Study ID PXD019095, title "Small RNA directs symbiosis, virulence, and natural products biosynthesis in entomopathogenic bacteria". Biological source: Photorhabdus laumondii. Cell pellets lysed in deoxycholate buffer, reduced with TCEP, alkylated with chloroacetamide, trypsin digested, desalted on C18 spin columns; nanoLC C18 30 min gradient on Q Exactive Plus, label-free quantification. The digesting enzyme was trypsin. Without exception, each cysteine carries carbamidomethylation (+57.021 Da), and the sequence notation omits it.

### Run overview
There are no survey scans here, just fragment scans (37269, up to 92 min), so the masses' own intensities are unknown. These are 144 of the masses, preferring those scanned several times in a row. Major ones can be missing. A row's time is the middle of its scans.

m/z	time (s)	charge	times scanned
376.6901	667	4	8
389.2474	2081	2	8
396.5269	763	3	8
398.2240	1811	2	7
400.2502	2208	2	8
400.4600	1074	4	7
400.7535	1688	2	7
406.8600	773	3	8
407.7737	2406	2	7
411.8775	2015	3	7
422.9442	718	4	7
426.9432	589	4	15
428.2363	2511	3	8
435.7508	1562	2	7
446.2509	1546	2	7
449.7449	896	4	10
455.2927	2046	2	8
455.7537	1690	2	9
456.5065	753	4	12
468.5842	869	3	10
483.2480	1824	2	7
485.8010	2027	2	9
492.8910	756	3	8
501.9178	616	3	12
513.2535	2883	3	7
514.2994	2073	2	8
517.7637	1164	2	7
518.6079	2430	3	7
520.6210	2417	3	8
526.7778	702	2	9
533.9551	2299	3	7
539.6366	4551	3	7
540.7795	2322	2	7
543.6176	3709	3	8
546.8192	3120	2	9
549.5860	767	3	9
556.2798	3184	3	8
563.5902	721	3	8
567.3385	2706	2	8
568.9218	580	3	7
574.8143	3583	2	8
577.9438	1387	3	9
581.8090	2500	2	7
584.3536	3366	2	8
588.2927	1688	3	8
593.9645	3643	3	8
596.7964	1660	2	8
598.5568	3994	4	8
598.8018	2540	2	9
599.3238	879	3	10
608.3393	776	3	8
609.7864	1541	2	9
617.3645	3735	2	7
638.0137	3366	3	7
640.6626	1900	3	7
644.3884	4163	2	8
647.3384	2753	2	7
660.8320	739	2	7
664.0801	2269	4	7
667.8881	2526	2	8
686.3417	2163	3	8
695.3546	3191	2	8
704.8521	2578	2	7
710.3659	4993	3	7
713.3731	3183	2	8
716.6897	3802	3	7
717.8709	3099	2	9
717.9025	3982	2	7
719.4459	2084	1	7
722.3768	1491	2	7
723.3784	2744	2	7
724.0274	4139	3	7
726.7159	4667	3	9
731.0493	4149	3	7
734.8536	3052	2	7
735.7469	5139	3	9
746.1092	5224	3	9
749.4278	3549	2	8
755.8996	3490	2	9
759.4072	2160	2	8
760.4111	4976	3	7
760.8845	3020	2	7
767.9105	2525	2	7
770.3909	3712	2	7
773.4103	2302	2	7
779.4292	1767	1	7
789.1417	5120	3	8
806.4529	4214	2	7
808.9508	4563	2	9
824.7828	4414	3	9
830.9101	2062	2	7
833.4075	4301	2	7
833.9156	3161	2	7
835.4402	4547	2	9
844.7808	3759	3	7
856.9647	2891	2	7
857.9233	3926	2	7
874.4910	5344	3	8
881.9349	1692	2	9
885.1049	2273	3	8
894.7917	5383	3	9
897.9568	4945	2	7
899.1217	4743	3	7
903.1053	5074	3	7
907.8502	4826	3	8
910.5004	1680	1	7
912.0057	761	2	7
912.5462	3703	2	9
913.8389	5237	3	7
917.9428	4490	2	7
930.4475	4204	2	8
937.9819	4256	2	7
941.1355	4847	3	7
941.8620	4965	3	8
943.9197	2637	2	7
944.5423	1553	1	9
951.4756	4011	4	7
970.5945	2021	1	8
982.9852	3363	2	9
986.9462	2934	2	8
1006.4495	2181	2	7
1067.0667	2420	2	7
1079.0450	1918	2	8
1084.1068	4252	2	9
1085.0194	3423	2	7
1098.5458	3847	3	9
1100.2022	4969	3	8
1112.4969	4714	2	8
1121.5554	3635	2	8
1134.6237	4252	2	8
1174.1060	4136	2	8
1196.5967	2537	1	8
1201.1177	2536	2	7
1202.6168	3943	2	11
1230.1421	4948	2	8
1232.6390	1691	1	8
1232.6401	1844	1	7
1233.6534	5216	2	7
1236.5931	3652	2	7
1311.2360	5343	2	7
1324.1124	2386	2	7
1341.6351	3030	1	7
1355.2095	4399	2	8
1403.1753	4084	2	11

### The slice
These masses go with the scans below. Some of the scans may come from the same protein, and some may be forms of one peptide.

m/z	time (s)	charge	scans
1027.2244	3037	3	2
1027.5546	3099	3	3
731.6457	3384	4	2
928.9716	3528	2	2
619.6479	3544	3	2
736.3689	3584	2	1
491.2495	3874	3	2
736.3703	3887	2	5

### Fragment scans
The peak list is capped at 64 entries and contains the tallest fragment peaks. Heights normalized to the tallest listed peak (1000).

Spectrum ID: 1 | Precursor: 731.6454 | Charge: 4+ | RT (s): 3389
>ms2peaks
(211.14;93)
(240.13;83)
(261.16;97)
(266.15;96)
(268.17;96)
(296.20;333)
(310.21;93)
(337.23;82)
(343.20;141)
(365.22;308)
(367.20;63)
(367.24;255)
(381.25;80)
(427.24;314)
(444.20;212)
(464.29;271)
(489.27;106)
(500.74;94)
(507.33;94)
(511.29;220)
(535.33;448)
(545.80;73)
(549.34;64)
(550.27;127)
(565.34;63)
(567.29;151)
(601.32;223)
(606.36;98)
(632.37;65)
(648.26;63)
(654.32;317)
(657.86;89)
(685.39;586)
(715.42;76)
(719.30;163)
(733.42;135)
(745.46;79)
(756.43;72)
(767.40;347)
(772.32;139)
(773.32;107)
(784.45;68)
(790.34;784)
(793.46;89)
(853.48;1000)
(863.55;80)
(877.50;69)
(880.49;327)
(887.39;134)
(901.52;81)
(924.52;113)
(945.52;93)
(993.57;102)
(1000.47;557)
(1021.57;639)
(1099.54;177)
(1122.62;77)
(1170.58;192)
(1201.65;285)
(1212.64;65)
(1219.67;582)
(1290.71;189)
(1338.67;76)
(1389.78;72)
Ranked matches:
#1 FGQDEAAAPIVAPAPVVAPTPAPAPVVENK, probability 0.99
Protein: Outer membrane protein A (ompA, A0A6L9JDQ2)
Fragment assignments:
211.14 internal-PI
240.13 internal-AAP
261.16 y2
266.15 internal-PAP
268.17 internal-VAP
296.20 internal-PVV
310.21 internal-PIV
343.20 y6^2
365.22 internal-PAPV
367.20 internal-APTP
367.24 internal-APVV
381.25 internal-APIV
427.24 y8^2
464.29 internal-PAPVV
489.27 y4
511.29 y10^2
535.33 internal-PAPVVA
549.34 internal-PIVAPA
565.34 internal-PVVAPT
648.26 b6
685.39 y6
719.30 b7
756.43 y7
772.32 b8-18
773.32 b8-17
784.45 y16-18^2
790.34 b8
793.46 y16^2
853.48 y8
877.50 y18^2
887.39 b9
924.52 y9
1000.47 b10
1021.57 y10
1099.54 b11
1122.62 y11
1170.58 b12
1219.67 y12
1290.71 y13
1338.67 b14
1389.78 y14

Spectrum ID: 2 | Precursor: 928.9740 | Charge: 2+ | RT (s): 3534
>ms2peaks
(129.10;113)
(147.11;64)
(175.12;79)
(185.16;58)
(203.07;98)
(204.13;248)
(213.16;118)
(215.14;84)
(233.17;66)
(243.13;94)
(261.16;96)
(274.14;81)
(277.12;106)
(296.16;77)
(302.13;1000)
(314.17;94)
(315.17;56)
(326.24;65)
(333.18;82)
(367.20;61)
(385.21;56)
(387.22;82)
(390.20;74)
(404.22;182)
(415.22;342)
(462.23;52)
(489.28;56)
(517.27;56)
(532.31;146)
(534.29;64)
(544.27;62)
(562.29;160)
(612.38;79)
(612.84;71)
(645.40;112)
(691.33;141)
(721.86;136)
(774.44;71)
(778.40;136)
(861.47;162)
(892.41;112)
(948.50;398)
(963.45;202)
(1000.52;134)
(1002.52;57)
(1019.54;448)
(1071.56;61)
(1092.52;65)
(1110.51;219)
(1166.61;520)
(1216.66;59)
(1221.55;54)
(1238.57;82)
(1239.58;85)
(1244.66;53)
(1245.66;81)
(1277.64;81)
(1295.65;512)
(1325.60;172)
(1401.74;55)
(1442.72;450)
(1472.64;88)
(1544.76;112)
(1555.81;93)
Ranked matches:
#1 SDVLFEFASSELKAEGK, probability 0.90
Protein: Outer membrane protein A (ompA, A0A6L9JDQ2)
Fragment assignments:
129.10 y1-18
147.11 y1
185.16 internal-VL-28
203.07 b2
204.13 y2
213.16 internal-VL
215.14 internal-EL-28
233.17 internal-LF-28
243.13 internal-EL
261.16 internal-LF
274.14 a3
277.12 internal-FE
302.13 b3
315.17 y3-18
333.18 y3
387.22 a4
390.20 internal-LFE
404.22 y4
415.22 b4
532.31 y5
534.29 a5
544.27 b5-18
562.29 b5
645.40 y6
691.33 b6
721.86 y13^2
774.44 y7
778.40 y14^2
861.47 y8
948.50 y9
1002.52 y10-17
1019.54 y10
1166.61 y11
1277.64 y12-18
1295.65 y12
1442.72 y13
1555.81 y14

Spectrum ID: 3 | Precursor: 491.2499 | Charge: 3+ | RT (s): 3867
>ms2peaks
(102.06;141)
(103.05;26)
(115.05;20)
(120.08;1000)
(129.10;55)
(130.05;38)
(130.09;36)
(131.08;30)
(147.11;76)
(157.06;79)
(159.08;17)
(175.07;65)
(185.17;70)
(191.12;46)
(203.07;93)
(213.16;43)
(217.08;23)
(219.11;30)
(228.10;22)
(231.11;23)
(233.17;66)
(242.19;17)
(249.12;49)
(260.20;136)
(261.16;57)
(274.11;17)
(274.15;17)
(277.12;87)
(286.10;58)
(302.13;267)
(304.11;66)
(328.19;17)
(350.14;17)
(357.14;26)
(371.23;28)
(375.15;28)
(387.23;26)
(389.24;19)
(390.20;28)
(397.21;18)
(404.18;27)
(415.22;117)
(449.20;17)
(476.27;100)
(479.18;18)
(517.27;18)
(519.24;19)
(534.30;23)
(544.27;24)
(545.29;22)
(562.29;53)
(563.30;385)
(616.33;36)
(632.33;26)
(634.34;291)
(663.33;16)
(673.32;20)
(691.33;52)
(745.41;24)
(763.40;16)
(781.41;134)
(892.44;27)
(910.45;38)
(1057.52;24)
Against scan 2, this peptide measures about 385.21 Da lighter. Recurring here: that scan's b2, b3, b4, b5, b6 and y1. Shifted by that mass: scan 2's y6 to 260.20 (y2 here), y8 to 476.27 (y4 here), y9 to 563.30 (y5 here), y10 to 634.34 (y6 here), y11 to 781.41 (y7 here).
Ranked matches:
#1 SDVLFEFASSELK, probability 0.99
Protein: Outer membrane protein A (ompA, A0A6L9JDQ2)
Fragment assignments:
102.06 imm(E)
120.08 imm(F)
129.10 y1-18
130.09 y1-17
131.08 internal-AS-28
147.11 y1
159.08 internal-AS
175.07 a2
185.17 internal-VL-28
191.12 internal-FA-28
203.07 b2
213.16 internal-VL
217.08 internal-SE
219.11 internal-FA
233.17 internal-LF-28
242.19 y2-18
249.12 internal-FE-28
260.20 y2
261.16 internal-LF
277.12 internal-FE
286.10 internal-SSE-18
302.13 b3
304.11 internal-SSE
328.19 internal-DVL
371.23 y3-18
375.15 internal-ASSE
387.23 a4
389.24 y3
390.20 internal-LFE
397.21 b4-18
415.22 b4
476.27 y4
534.30 a5
544.27 b5-18
545.29 y5-18
562.29 b5
563.30 y5
616.33 y6-18
634.34 y6
663.33 a6
673.32 b6-18
691.33 b6
763.40 y7-18
781.41 y7
892.44 y8-18
910.45 y8
1057.52 y9

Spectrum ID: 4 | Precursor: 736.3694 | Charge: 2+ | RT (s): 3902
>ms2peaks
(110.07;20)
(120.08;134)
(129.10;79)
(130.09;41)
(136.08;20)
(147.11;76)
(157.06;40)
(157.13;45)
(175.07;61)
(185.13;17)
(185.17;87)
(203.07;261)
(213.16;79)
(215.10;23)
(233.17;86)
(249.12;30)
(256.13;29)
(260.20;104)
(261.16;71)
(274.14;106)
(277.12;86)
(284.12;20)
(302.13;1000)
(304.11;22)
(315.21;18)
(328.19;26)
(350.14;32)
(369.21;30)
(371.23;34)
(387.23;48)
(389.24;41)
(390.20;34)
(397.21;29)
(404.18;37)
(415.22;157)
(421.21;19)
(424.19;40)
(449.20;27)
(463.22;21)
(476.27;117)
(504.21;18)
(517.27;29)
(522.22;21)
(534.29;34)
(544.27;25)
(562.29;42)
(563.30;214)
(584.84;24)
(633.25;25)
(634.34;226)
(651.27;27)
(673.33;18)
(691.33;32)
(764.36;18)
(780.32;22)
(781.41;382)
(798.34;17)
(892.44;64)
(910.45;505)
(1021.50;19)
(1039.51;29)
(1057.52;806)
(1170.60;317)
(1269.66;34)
The same neutral mass as scan 3, in a different charge state. Shared peaks include that scan's y2, y3, y4, y5, y6, y7, y8 and y9.
Ranked matches:
#1 SDVLFEFASSELK, probability 0.99
Protein: Outer membrane protein A (ompA, A0A6L9JDQ2)
Fragment assignments:
120.08 imm(F)
129.10 y1-18
130.09 y1-17
147.11 y1
175.07 a2
185.17 internal-VL-28
203.07 b2
213.16 internal-VL
215.10 internal-DV
233.17 internal-LF-28
249.12 internal-FE-28
260.20 y2
261.16 internal-LF
274.14 a3
277.12 internal-FE
284.12 b3-18
302.13 b3
304.11 internal-SSE
328.19 internal-DVL
371.23 y3-18
387.23 a4
389.24 y3
390.20 internal-LFE
397.21 b4-18
415.22 b4
424.19 internal-FEF
476.27 y4
534.29 a5
544.27 b5-18
562.29 b5
563.30 y5
634.34 y6
673.33 b6-18
691.33 b6
781.41 y7
892.44 y8-18
910.45 y8
1039.51 y9-18
1057.52 y9
1170.60 y10
1269.66 y11

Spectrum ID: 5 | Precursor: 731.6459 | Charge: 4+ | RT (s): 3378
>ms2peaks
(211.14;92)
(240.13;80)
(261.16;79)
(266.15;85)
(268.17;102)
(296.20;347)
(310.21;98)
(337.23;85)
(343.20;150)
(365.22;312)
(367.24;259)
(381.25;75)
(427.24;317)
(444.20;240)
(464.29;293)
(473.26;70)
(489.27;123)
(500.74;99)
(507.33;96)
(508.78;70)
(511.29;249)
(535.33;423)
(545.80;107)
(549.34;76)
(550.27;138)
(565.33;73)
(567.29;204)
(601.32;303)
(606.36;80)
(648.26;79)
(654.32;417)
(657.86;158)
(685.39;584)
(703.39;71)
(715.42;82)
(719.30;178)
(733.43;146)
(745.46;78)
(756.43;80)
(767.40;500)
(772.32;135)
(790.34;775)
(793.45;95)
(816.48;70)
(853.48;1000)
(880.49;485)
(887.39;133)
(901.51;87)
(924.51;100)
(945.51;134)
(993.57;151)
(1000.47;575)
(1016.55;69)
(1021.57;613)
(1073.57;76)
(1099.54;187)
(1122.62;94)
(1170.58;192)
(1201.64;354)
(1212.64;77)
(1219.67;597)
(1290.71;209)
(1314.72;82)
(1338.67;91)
The same precursor as scan 1 and at about the same time. Shared peaks include scan 1's y8^2, y9, y10, y10^2, y11, y12, y13 and y16^2.
Ranked matches:
#1 FGQDEAAAPIVAPAPVVAPTPAPAPVVENK, probability 0.99
Protein: Outer membrane protein A (ompA, A0A6L9JDQ2)
Fragment assignments:
211.14 internal-PI
240.13 internal-AAP
261.16 y2
266.15 internal-PAP
268.17 internal-VAP
296.20 internal-PVV
310.21 internal-PIV
343.20 y6^2
365.22 internal-PAPV
367.24 internal-APVV
381.25 internal-APIV
427.24 y8^2
464.29 internal-PAPVV
489.27 y4
511.29 y10^2
535.33 internal-PAPVVA
549.34 internal-PIVAPA
565.33 internal-PVVAPT
648.26 b6
685.39 y6
719.30 b7
756.43 y7
772.32 b8-18
790.34 b8
793.45 y16^2
853.48 y8
887.39 b9
924.51 y9
1000.47 b10
1021.57 y10
1099.54 b11
1122.62 y11
1170.58 b12
1219.67 y12
1290.71 y13
1338.67 b14

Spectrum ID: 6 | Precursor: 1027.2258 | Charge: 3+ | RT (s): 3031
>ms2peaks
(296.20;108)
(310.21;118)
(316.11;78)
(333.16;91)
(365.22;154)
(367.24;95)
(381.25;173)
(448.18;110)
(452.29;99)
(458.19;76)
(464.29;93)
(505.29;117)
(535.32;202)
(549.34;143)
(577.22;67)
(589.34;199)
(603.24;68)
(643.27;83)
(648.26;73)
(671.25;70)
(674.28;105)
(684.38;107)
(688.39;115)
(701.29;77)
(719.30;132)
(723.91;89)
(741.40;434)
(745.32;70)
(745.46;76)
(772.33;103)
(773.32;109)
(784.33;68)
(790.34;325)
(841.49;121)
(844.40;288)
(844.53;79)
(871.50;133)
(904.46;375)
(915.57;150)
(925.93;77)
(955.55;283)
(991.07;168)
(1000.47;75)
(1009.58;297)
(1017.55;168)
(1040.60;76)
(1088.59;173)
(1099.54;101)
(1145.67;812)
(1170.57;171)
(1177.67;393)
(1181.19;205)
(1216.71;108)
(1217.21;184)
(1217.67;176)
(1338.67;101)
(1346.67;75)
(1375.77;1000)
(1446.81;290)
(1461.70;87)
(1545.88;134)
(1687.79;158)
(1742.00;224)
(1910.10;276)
Compared with scan 5, the neutral mass is about 156.10 Da heavier. The peaks in common include that scan's b6, b7, b8, b10, b11, b12 and b14. Shifted by that mass, divided by the ion's charge: scan 5's y6 to 841.49 (y7 here), y8 to 1009.58 (y9 here), y8^2 to 505.29 (y9^2 here), y10 to 1177.67 (y11 here), y10^2 to 589.34 (y11^2 here).
Ranked matches:
#1 FGQDEAAAPIVAPAPVVAPTPAPAPVVENKR, probability 0.99
Protein: Outer membrane protein A (ompA, A0A6L9JDQ2)
Fragment assignments:
296.20 internal-PVV
310.21 internal-PIV
316.11 internal-DEA
333.16 b3
365.22 internal-PAPV
367.24 internal-APVV
381.25 internal-APIV
448.18 b4
464.29 internal-PAPVV
505.29 y9^2
535.32 internal-PAPVVA
549.34 internal-PIVAPA
577.22 b5
589.34 y11^2
648.26 b6
688.39 y13^2
701.29 b7-18
719.30 b7
723.91 y14^2
772.33 b8-18
790.34 b8
841.49 y7
871.50 y17^2
955.55 y19^2
991.07 y20^2
1000.47 b10
1009.58 y9
1040.60 y21^2
1099.54 b11
1145.67 y23^2
1170.57 b12
1177.67 y11
1181.19 y24^2
1216.71 y25^2
1217.21 y25^2 13C
1338.67 b14
1375.77 y13
1446.81 y14
1545.88 y15
1742.00 y17
1910.10 y19
Further peaks fit a co-eluting peptide: FGYPEDEEALYGPLNNAR, charge 2, m/z 1027.98; its peaks: y6 684.38, y7 741.40, y8 904.46, y9 1017.55, y10 1088.59, y12 1346.67, y13 1461.70, y15 1687.79

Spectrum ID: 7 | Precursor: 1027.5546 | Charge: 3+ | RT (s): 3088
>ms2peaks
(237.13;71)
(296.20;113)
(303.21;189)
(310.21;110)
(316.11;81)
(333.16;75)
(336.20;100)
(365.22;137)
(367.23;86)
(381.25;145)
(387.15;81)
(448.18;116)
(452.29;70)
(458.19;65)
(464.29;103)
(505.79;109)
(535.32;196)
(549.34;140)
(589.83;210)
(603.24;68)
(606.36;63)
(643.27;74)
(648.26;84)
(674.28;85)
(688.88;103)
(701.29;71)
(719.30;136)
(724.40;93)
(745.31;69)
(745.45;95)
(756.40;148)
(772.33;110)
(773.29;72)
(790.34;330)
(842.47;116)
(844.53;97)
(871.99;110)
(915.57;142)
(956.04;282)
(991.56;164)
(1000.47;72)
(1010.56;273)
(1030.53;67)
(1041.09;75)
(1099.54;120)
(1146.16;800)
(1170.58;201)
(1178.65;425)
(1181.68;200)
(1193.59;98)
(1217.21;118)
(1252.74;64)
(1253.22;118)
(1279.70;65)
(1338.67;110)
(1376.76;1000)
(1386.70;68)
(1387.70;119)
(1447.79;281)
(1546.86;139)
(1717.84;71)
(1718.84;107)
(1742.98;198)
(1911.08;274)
Compared with scan 6, the neutral mass is about 0.99 Da heavier. The peaks in common include that scan's b4, b6, b7, b8, b10, b11, b12 and b14. Shifted by that mass, divided by the ion's charge: scan 6's y7 to 842.47, y9 to 1010.56, y9^2 to 505.79, y11 to 1178.65, y11^2 to 589.83.
Ranked matches:
#1 FGQDEAAAPIVAPAPVVAPTPAPAPVVEN[Deamidated]KR, probability 0.95
Protein: Outer membrane protein A (ompA, A0A6L9JDQ2)
Fragment assignments:
296.20 internal-PVV
303.21 y2
310.21 internal-PIV
316.11 internal-DEA
333.16 b3
365.22 internal-PAPV
367.23 internal-APVV
381.25 internal-APIV
387.15 internal-DEAA
448.18 b4
464.29 internal-PAPVV
505.79 y9^2
535.32 internal-PAPVVA
549.34 internal-PIVAPA
589.83 y11^2
648.26 b6
688.88 y13^2
701.29 b7-18
719.30 b7
724.40 y14^2
772.33 b8-18
790.34 b8
842.47 y7
871.99 y17^2
956.04 y19^2
991.56 y20^2
1000.47 b10
1010.56 y9
1041.09 y21^2
1099.54 b11
1146.16 y23^2
1170.58 b12
1178.65 y11
1181.68 y24^2
1217.21 y25^2
1279.70 y12
1338.67 b14
1376.76 y13
1447.79 y14
1546.86 y15
1742.98 y17
1911.08 y19

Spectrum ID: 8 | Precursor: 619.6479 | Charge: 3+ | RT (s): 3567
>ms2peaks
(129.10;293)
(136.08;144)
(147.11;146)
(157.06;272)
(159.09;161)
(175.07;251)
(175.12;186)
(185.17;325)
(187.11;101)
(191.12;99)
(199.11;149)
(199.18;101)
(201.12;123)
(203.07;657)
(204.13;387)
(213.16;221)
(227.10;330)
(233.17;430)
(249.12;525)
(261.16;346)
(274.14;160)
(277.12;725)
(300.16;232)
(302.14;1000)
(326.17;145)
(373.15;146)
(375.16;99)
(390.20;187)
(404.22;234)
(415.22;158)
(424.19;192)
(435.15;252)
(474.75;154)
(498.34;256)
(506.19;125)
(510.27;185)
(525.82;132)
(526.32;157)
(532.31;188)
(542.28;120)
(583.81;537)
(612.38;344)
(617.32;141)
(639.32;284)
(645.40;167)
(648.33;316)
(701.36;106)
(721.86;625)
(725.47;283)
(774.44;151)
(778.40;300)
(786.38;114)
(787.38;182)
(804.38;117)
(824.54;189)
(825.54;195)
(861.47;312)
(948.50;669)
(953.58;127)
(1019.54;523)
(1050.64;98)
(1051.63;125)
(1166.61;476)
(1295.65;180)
Same neutral mass as scan 2, in a different charge state. The peaks in common include that scan's y7, y8, y9, y10, y11, y12, y13^2 and y14^2.
Ranked matches:
#1 SDVLFEFASSELKAEGK, probability 0.99
Protein: Outer membrane protein A (ompA, A0A6L9JDQ2)
Fragment assignments:
129.10 y1-18
147.11 y1
175.07 a2
185.17 internal-VL-28
187.11 y2-17
203.07 b2
204.13 y2
213.16 internal-VL
233.17 internal-LF-28
249.12 internal-FE-28
261.16 internal-LF
274.14 a3
277.12 internal-FE
302.14 b3
375.16 internal-ASSE
390.20 internal-LFE
404.22 y4
415.22 b4
424.19 internal-FEF
474.75 y9^2
510.27 y10^2
532.31 y5
583.81 y11^2
639.32 y12-18^2
645.40 y6
648.33 y12^2
721.86 y13^2
774.44 y7
778.40 y14^2
861.47 y8
948.50 y9
1019.54 y10
1166.61 y11
1295.65 y12

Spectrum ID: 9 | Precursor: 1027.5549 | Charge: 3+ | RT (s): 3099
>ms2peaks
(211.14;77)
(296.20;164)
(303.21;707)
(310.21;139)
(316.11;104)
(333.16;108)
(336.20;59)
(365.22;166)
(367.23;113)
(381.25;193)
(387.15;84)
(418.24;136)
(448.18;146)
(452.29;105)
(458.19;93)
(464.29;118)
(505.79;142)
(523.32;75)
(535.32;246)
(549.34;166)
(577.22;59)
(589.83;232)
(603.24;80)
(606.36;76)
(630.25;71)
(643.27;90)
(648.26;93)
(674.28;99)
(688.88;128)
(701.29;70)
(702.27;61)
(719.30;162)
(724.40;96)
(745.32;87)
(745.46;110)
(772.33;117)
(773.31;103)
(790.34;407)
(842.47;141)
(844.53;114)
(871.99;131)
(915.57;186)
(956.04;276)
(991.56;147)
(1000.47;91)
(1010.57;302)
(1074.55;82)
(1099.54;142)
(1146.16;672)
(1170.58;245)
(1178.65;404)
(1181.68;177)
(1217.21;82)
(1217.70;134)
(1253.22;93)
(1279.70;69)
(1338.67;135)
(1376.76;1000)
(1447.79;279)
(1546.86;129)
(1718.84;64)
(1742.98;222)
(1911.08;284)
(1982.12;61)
Same precursor as scan 7 and at about the same time. Shared peaks include that scan's y17, y17^2, y19, y19^2, y20^2, y23^2, y24^2 and y25^2.
Ranked matches:
#1 FGQDEAAAPIVAPAPVVAPTPAPAPVVEN[Deamidated]KR, probability 0.99
Protein: Outer membrane protein A (ompA, A0A6L9JDQ2)
Fragment assignments:
211.14 internal-PI
296.20 internal-PVV
303.21 y2
310.21 internal-PIV
316.11 internal-DEA
333.16 b3
365.22 internal-PAPV
367.23 internal-APVV
381.25 internal-APIV
387.15 internal-DEAA
418.24 y3
448.18 b4
464.29 internal-PAPVV
505.79 y9^2
535.32 internal-PAPVVA
549.34 internal-PIVAPA
577.22 b5
589.83 y11^2
630.25 b6-18
648.26 b6
688.88 y13^2
701.29 b7-18
702.27 b7-17
719.30 b7
724.40 y14^2
772.33 b8-18
773.31 b8-17
790.34 b8
842.47 y7
871.99 y17^2
956.04 y19^2
991.56 y20^2
1000.47 b10
1010.57 y9
1099.54 b11
1146.16 y23^2
1170.58 b12
1178.65 y11
1181.68 y24^2
1217.21 y25^2
1217.70 y25^2 13C
1279.70 y12
1338.67 b14
1376.76 y13
1447.79 y14
1546.86 y15
1742.98 y17
1911.08 y19
1982.12 y20

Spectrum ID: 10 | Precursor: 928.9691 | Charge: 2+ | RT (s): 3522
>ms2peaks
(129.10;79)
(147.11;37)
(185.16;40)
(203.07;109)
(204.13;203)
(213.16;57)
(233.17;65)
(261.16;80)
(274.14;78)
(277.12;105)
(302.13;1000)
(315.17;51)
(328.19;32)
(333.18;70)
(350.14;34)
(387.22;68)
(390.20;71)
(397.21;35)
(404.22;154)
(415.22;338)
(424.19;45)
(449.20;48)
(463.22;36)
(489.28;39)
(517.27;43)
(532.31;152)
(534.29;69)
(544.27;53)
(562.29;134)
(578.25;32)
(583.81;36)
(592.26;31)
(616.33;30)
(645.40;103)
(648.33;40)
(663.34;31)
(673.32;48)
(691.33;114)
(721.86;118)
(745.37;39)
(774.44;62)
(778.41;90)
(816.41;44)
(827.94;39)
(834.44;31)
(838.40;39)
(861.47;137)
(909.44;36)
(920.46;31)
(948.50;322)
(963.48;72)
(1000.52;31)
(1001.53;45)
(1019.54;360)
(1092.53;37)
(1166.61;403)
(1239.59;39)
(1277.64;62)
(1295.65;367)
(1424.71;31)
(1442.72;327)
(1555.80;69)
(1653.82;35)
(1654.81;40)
The same neutral mass as scan 8, in a different charge state. The peaks in common include scan 8's y9, y10, y11, y11^2, y12, y12^2, y13^2 and y14^2.
Ranked matches:
#1 SDVLFEFASSELKAEGK, probability 0.99
Protein: Outer membrane protein A (ompA, A0A6L9JDQ2)
Fragment assignments:
129.10 y1-18
147.11 y1
185.16 internal-VL-28
203.07 b2
204.13 y2
213.16 internal-VL
233.17 internal-LF-28
261.16 internal-LF
274.14 a3
277.12 internal-FE
302.13 b3
315.17 y3-18
328.19 internal-DVL
333.18 y3
387.22 a4
390.20 internal-LFE
397.21 b4-18
404.22 y4
415.22 b4
424.19 internal-FEF
489.28 internal-VLFE
532.31 y5
534.29 a5
544.27 b5-18
562.29 b5
583.81 y11^2
645.40 y6
648.33 y12^2
663.34 a6
673.32 b6-18
691.33 b6
721.86 y13^2
774.44 y7
778.41 y14^2
827.94 y15^2
838.40 b7
861.47 y8
909.44 b8
948.50 y9
1001.53 y10-18
1019.54 y10
1166.61 y11
1277.64 y12-18
1295.65 y12
1424.71 y13-18
1442.72 y13
1555.80 y14

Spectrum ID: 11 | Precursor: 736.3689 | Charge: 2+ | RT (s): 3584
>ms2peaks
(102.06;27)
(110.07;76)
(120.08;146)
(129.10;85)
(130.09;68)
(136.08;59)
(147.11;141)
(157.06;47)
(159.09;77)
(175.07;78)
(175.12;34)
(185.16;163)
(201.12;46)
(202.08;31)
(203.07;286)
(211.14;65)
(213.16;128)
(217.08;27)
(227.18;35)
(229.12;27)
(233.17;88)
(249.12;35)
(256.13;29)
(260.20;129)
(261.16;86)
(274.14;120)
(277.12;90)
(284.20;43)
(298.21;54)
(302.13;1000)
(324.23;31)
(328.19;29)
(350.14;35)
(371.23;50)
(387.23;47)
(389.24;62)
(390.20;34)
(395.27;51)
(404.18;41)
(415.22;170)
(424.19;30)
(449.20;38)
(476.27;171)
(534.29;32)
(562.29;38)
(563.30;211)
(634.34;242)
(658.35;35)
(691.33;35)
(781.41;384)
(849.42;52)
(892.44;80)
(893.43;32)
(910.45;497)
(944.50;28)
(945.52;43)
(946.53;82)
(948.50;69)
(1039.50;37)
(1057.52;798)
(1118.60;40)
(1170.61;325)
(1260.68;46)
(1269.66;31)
The same precursor as scan 4, but 5 min earlier. Shared peaks include scan 4's y3, y4, y5, y6, y7, y8, y9 and y10.
Ranked matches:
#1 SDVLFEFASSELK, probability 0.99
Protein: Outer membrane protein A (ompA, A0A6L9JDQ2)
Fragment assignments:
102.06 imm(E)
120.08 imm(F)
129.10 y1-18
130.09 y1-17
147.11 y1
175.07 a2
185.16 internal-VL-28
203.07 b2
213.16 internal-VL
217.08 internal-SE
233.17 internal-LF-28
249.12 internal-FE-28
260.20 y2
261.16 internal-LF
274.14 a3
277.12 internal-FE
302.13 b3
328.19 internal-DVL
371.23 y3-18
387.23 a4
389.24 y3
390.20 internal-LFE
415.22 b4
424.19 internal-FEF
476.27 y4
534.29 a5
562.29 b5
563.30 y5
634.34 y6
691.33 b6
781.41 y7
892.44 y8-18
893.43 y8-17
910.45 y8
1057.52 y9
1170.61 y10

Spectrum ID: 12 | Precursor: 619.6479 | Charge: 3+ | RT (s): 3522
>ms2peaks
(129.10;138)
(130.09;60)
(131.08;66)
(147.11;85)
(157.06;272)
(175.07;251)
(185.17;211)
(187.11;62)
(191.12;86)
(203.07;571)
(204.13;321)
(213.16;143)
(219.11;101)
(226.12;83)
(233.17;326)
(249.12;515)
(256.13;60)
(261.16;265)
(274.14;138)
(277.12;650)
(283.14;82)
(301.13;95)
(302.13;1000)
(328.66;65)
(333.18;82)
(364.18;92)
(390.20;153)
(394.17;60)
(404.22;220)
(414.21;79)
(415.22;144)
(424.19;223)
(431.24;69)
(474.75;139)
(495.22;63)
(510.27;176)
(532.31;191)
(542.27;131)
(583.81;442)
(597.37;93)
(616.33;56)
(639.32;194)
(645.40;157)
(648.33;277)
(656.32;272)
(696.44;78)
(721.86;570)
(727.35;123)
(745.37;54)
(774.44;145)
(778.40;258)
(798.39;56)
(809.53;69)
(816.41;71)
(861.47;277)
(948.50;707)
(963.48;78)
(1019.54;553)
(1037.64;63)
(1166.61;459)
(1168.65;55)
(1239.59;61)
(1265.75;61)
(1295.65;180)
Same precursor as scan 8. Shared peaks include scan 8's y10, y10^2, y11, y11^2, y12, y12^2, y13^2 and y14^2.
Ranked matches:
#1 SDVLFEFASSELKAEGK, probability 0.99
Protein: Outer membrane protein A (ompA, A0A6L9JDQ2)
Fragment assignments:
129.10 y1-18
130.09 y1-17
147.11 y1
175.07 a2
185.17 internal-VL-28
187.11 y2-17
191.12 internal-FA-28
203.07 b2
204.13 y2
213.16 internal-VL
219.11 internal-FA
233.17 internal-LF-28
249.12 internal-FE-28
261.16 internal-LF
274.14 a3
277.12 internal-FE
302.13 b3
333.18 y3
390.20 internal-LFE
404.22 y4
415.22 b4
424.19 internal-FEF
431.24 y8^2
474.75 y9^2
495.22 internal-FEFA
510.27 y10^2
532.31 y5
583.81 y11^2
639.32 y12-18^2
645.40 y6
648.33 y12^2
721.86 y13^2
774.44 y7
778.40 y14^2
861.47 y8
948.50 y9
1019.54 y10
1166.61 y11
1295.65 y12
Further peaks fit a co-eluting peptide: HYLQNAAQGPQVEEVLVSHLLK, charge 4, m/z 619.09; its peaks: b2 301.13, b3 414.21, b4 542.27, y5 597.37, b5 656.32, y6 696.44, b6 727.35, b7 798.39, y7 809.53, y9 1037.64, y11 1265.75

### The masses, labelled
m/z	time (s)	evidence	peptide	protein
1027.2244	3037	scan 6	FGQDEAAAPIVAPAPVVAPTPAPAPVVENKR	ompA
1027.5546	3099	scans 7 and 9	FGQDEAAAPIVAPAPVVAPTPAPAPVVEN[Deamidated]KR	ompA
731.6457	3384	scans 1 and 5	FGQDEAAAPIVAPAPVVAPTPAPAPVVENK	ompA
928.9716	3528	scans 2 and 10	SDVLFEFASSELKAEGK	ompA
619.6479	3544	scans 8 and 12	SDVLFEFASSELKAEGK	ompA
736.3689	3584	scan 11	SDVLFEFASSELK	ompA
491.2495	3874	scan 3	SDVLFEFASSELK	ompA
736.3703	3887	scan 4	SDVLFEFASSELK	ompA

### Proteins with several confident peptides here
- Scans 1, 2, 3, 4, 5, 6, 7, 8, 9, 10, 11 and 12: 4 peptides of Outer membrane protein A (ompA, A0A6L9JDQ2). These scans cover residues 203-233 and 238-254 of its 368 residues.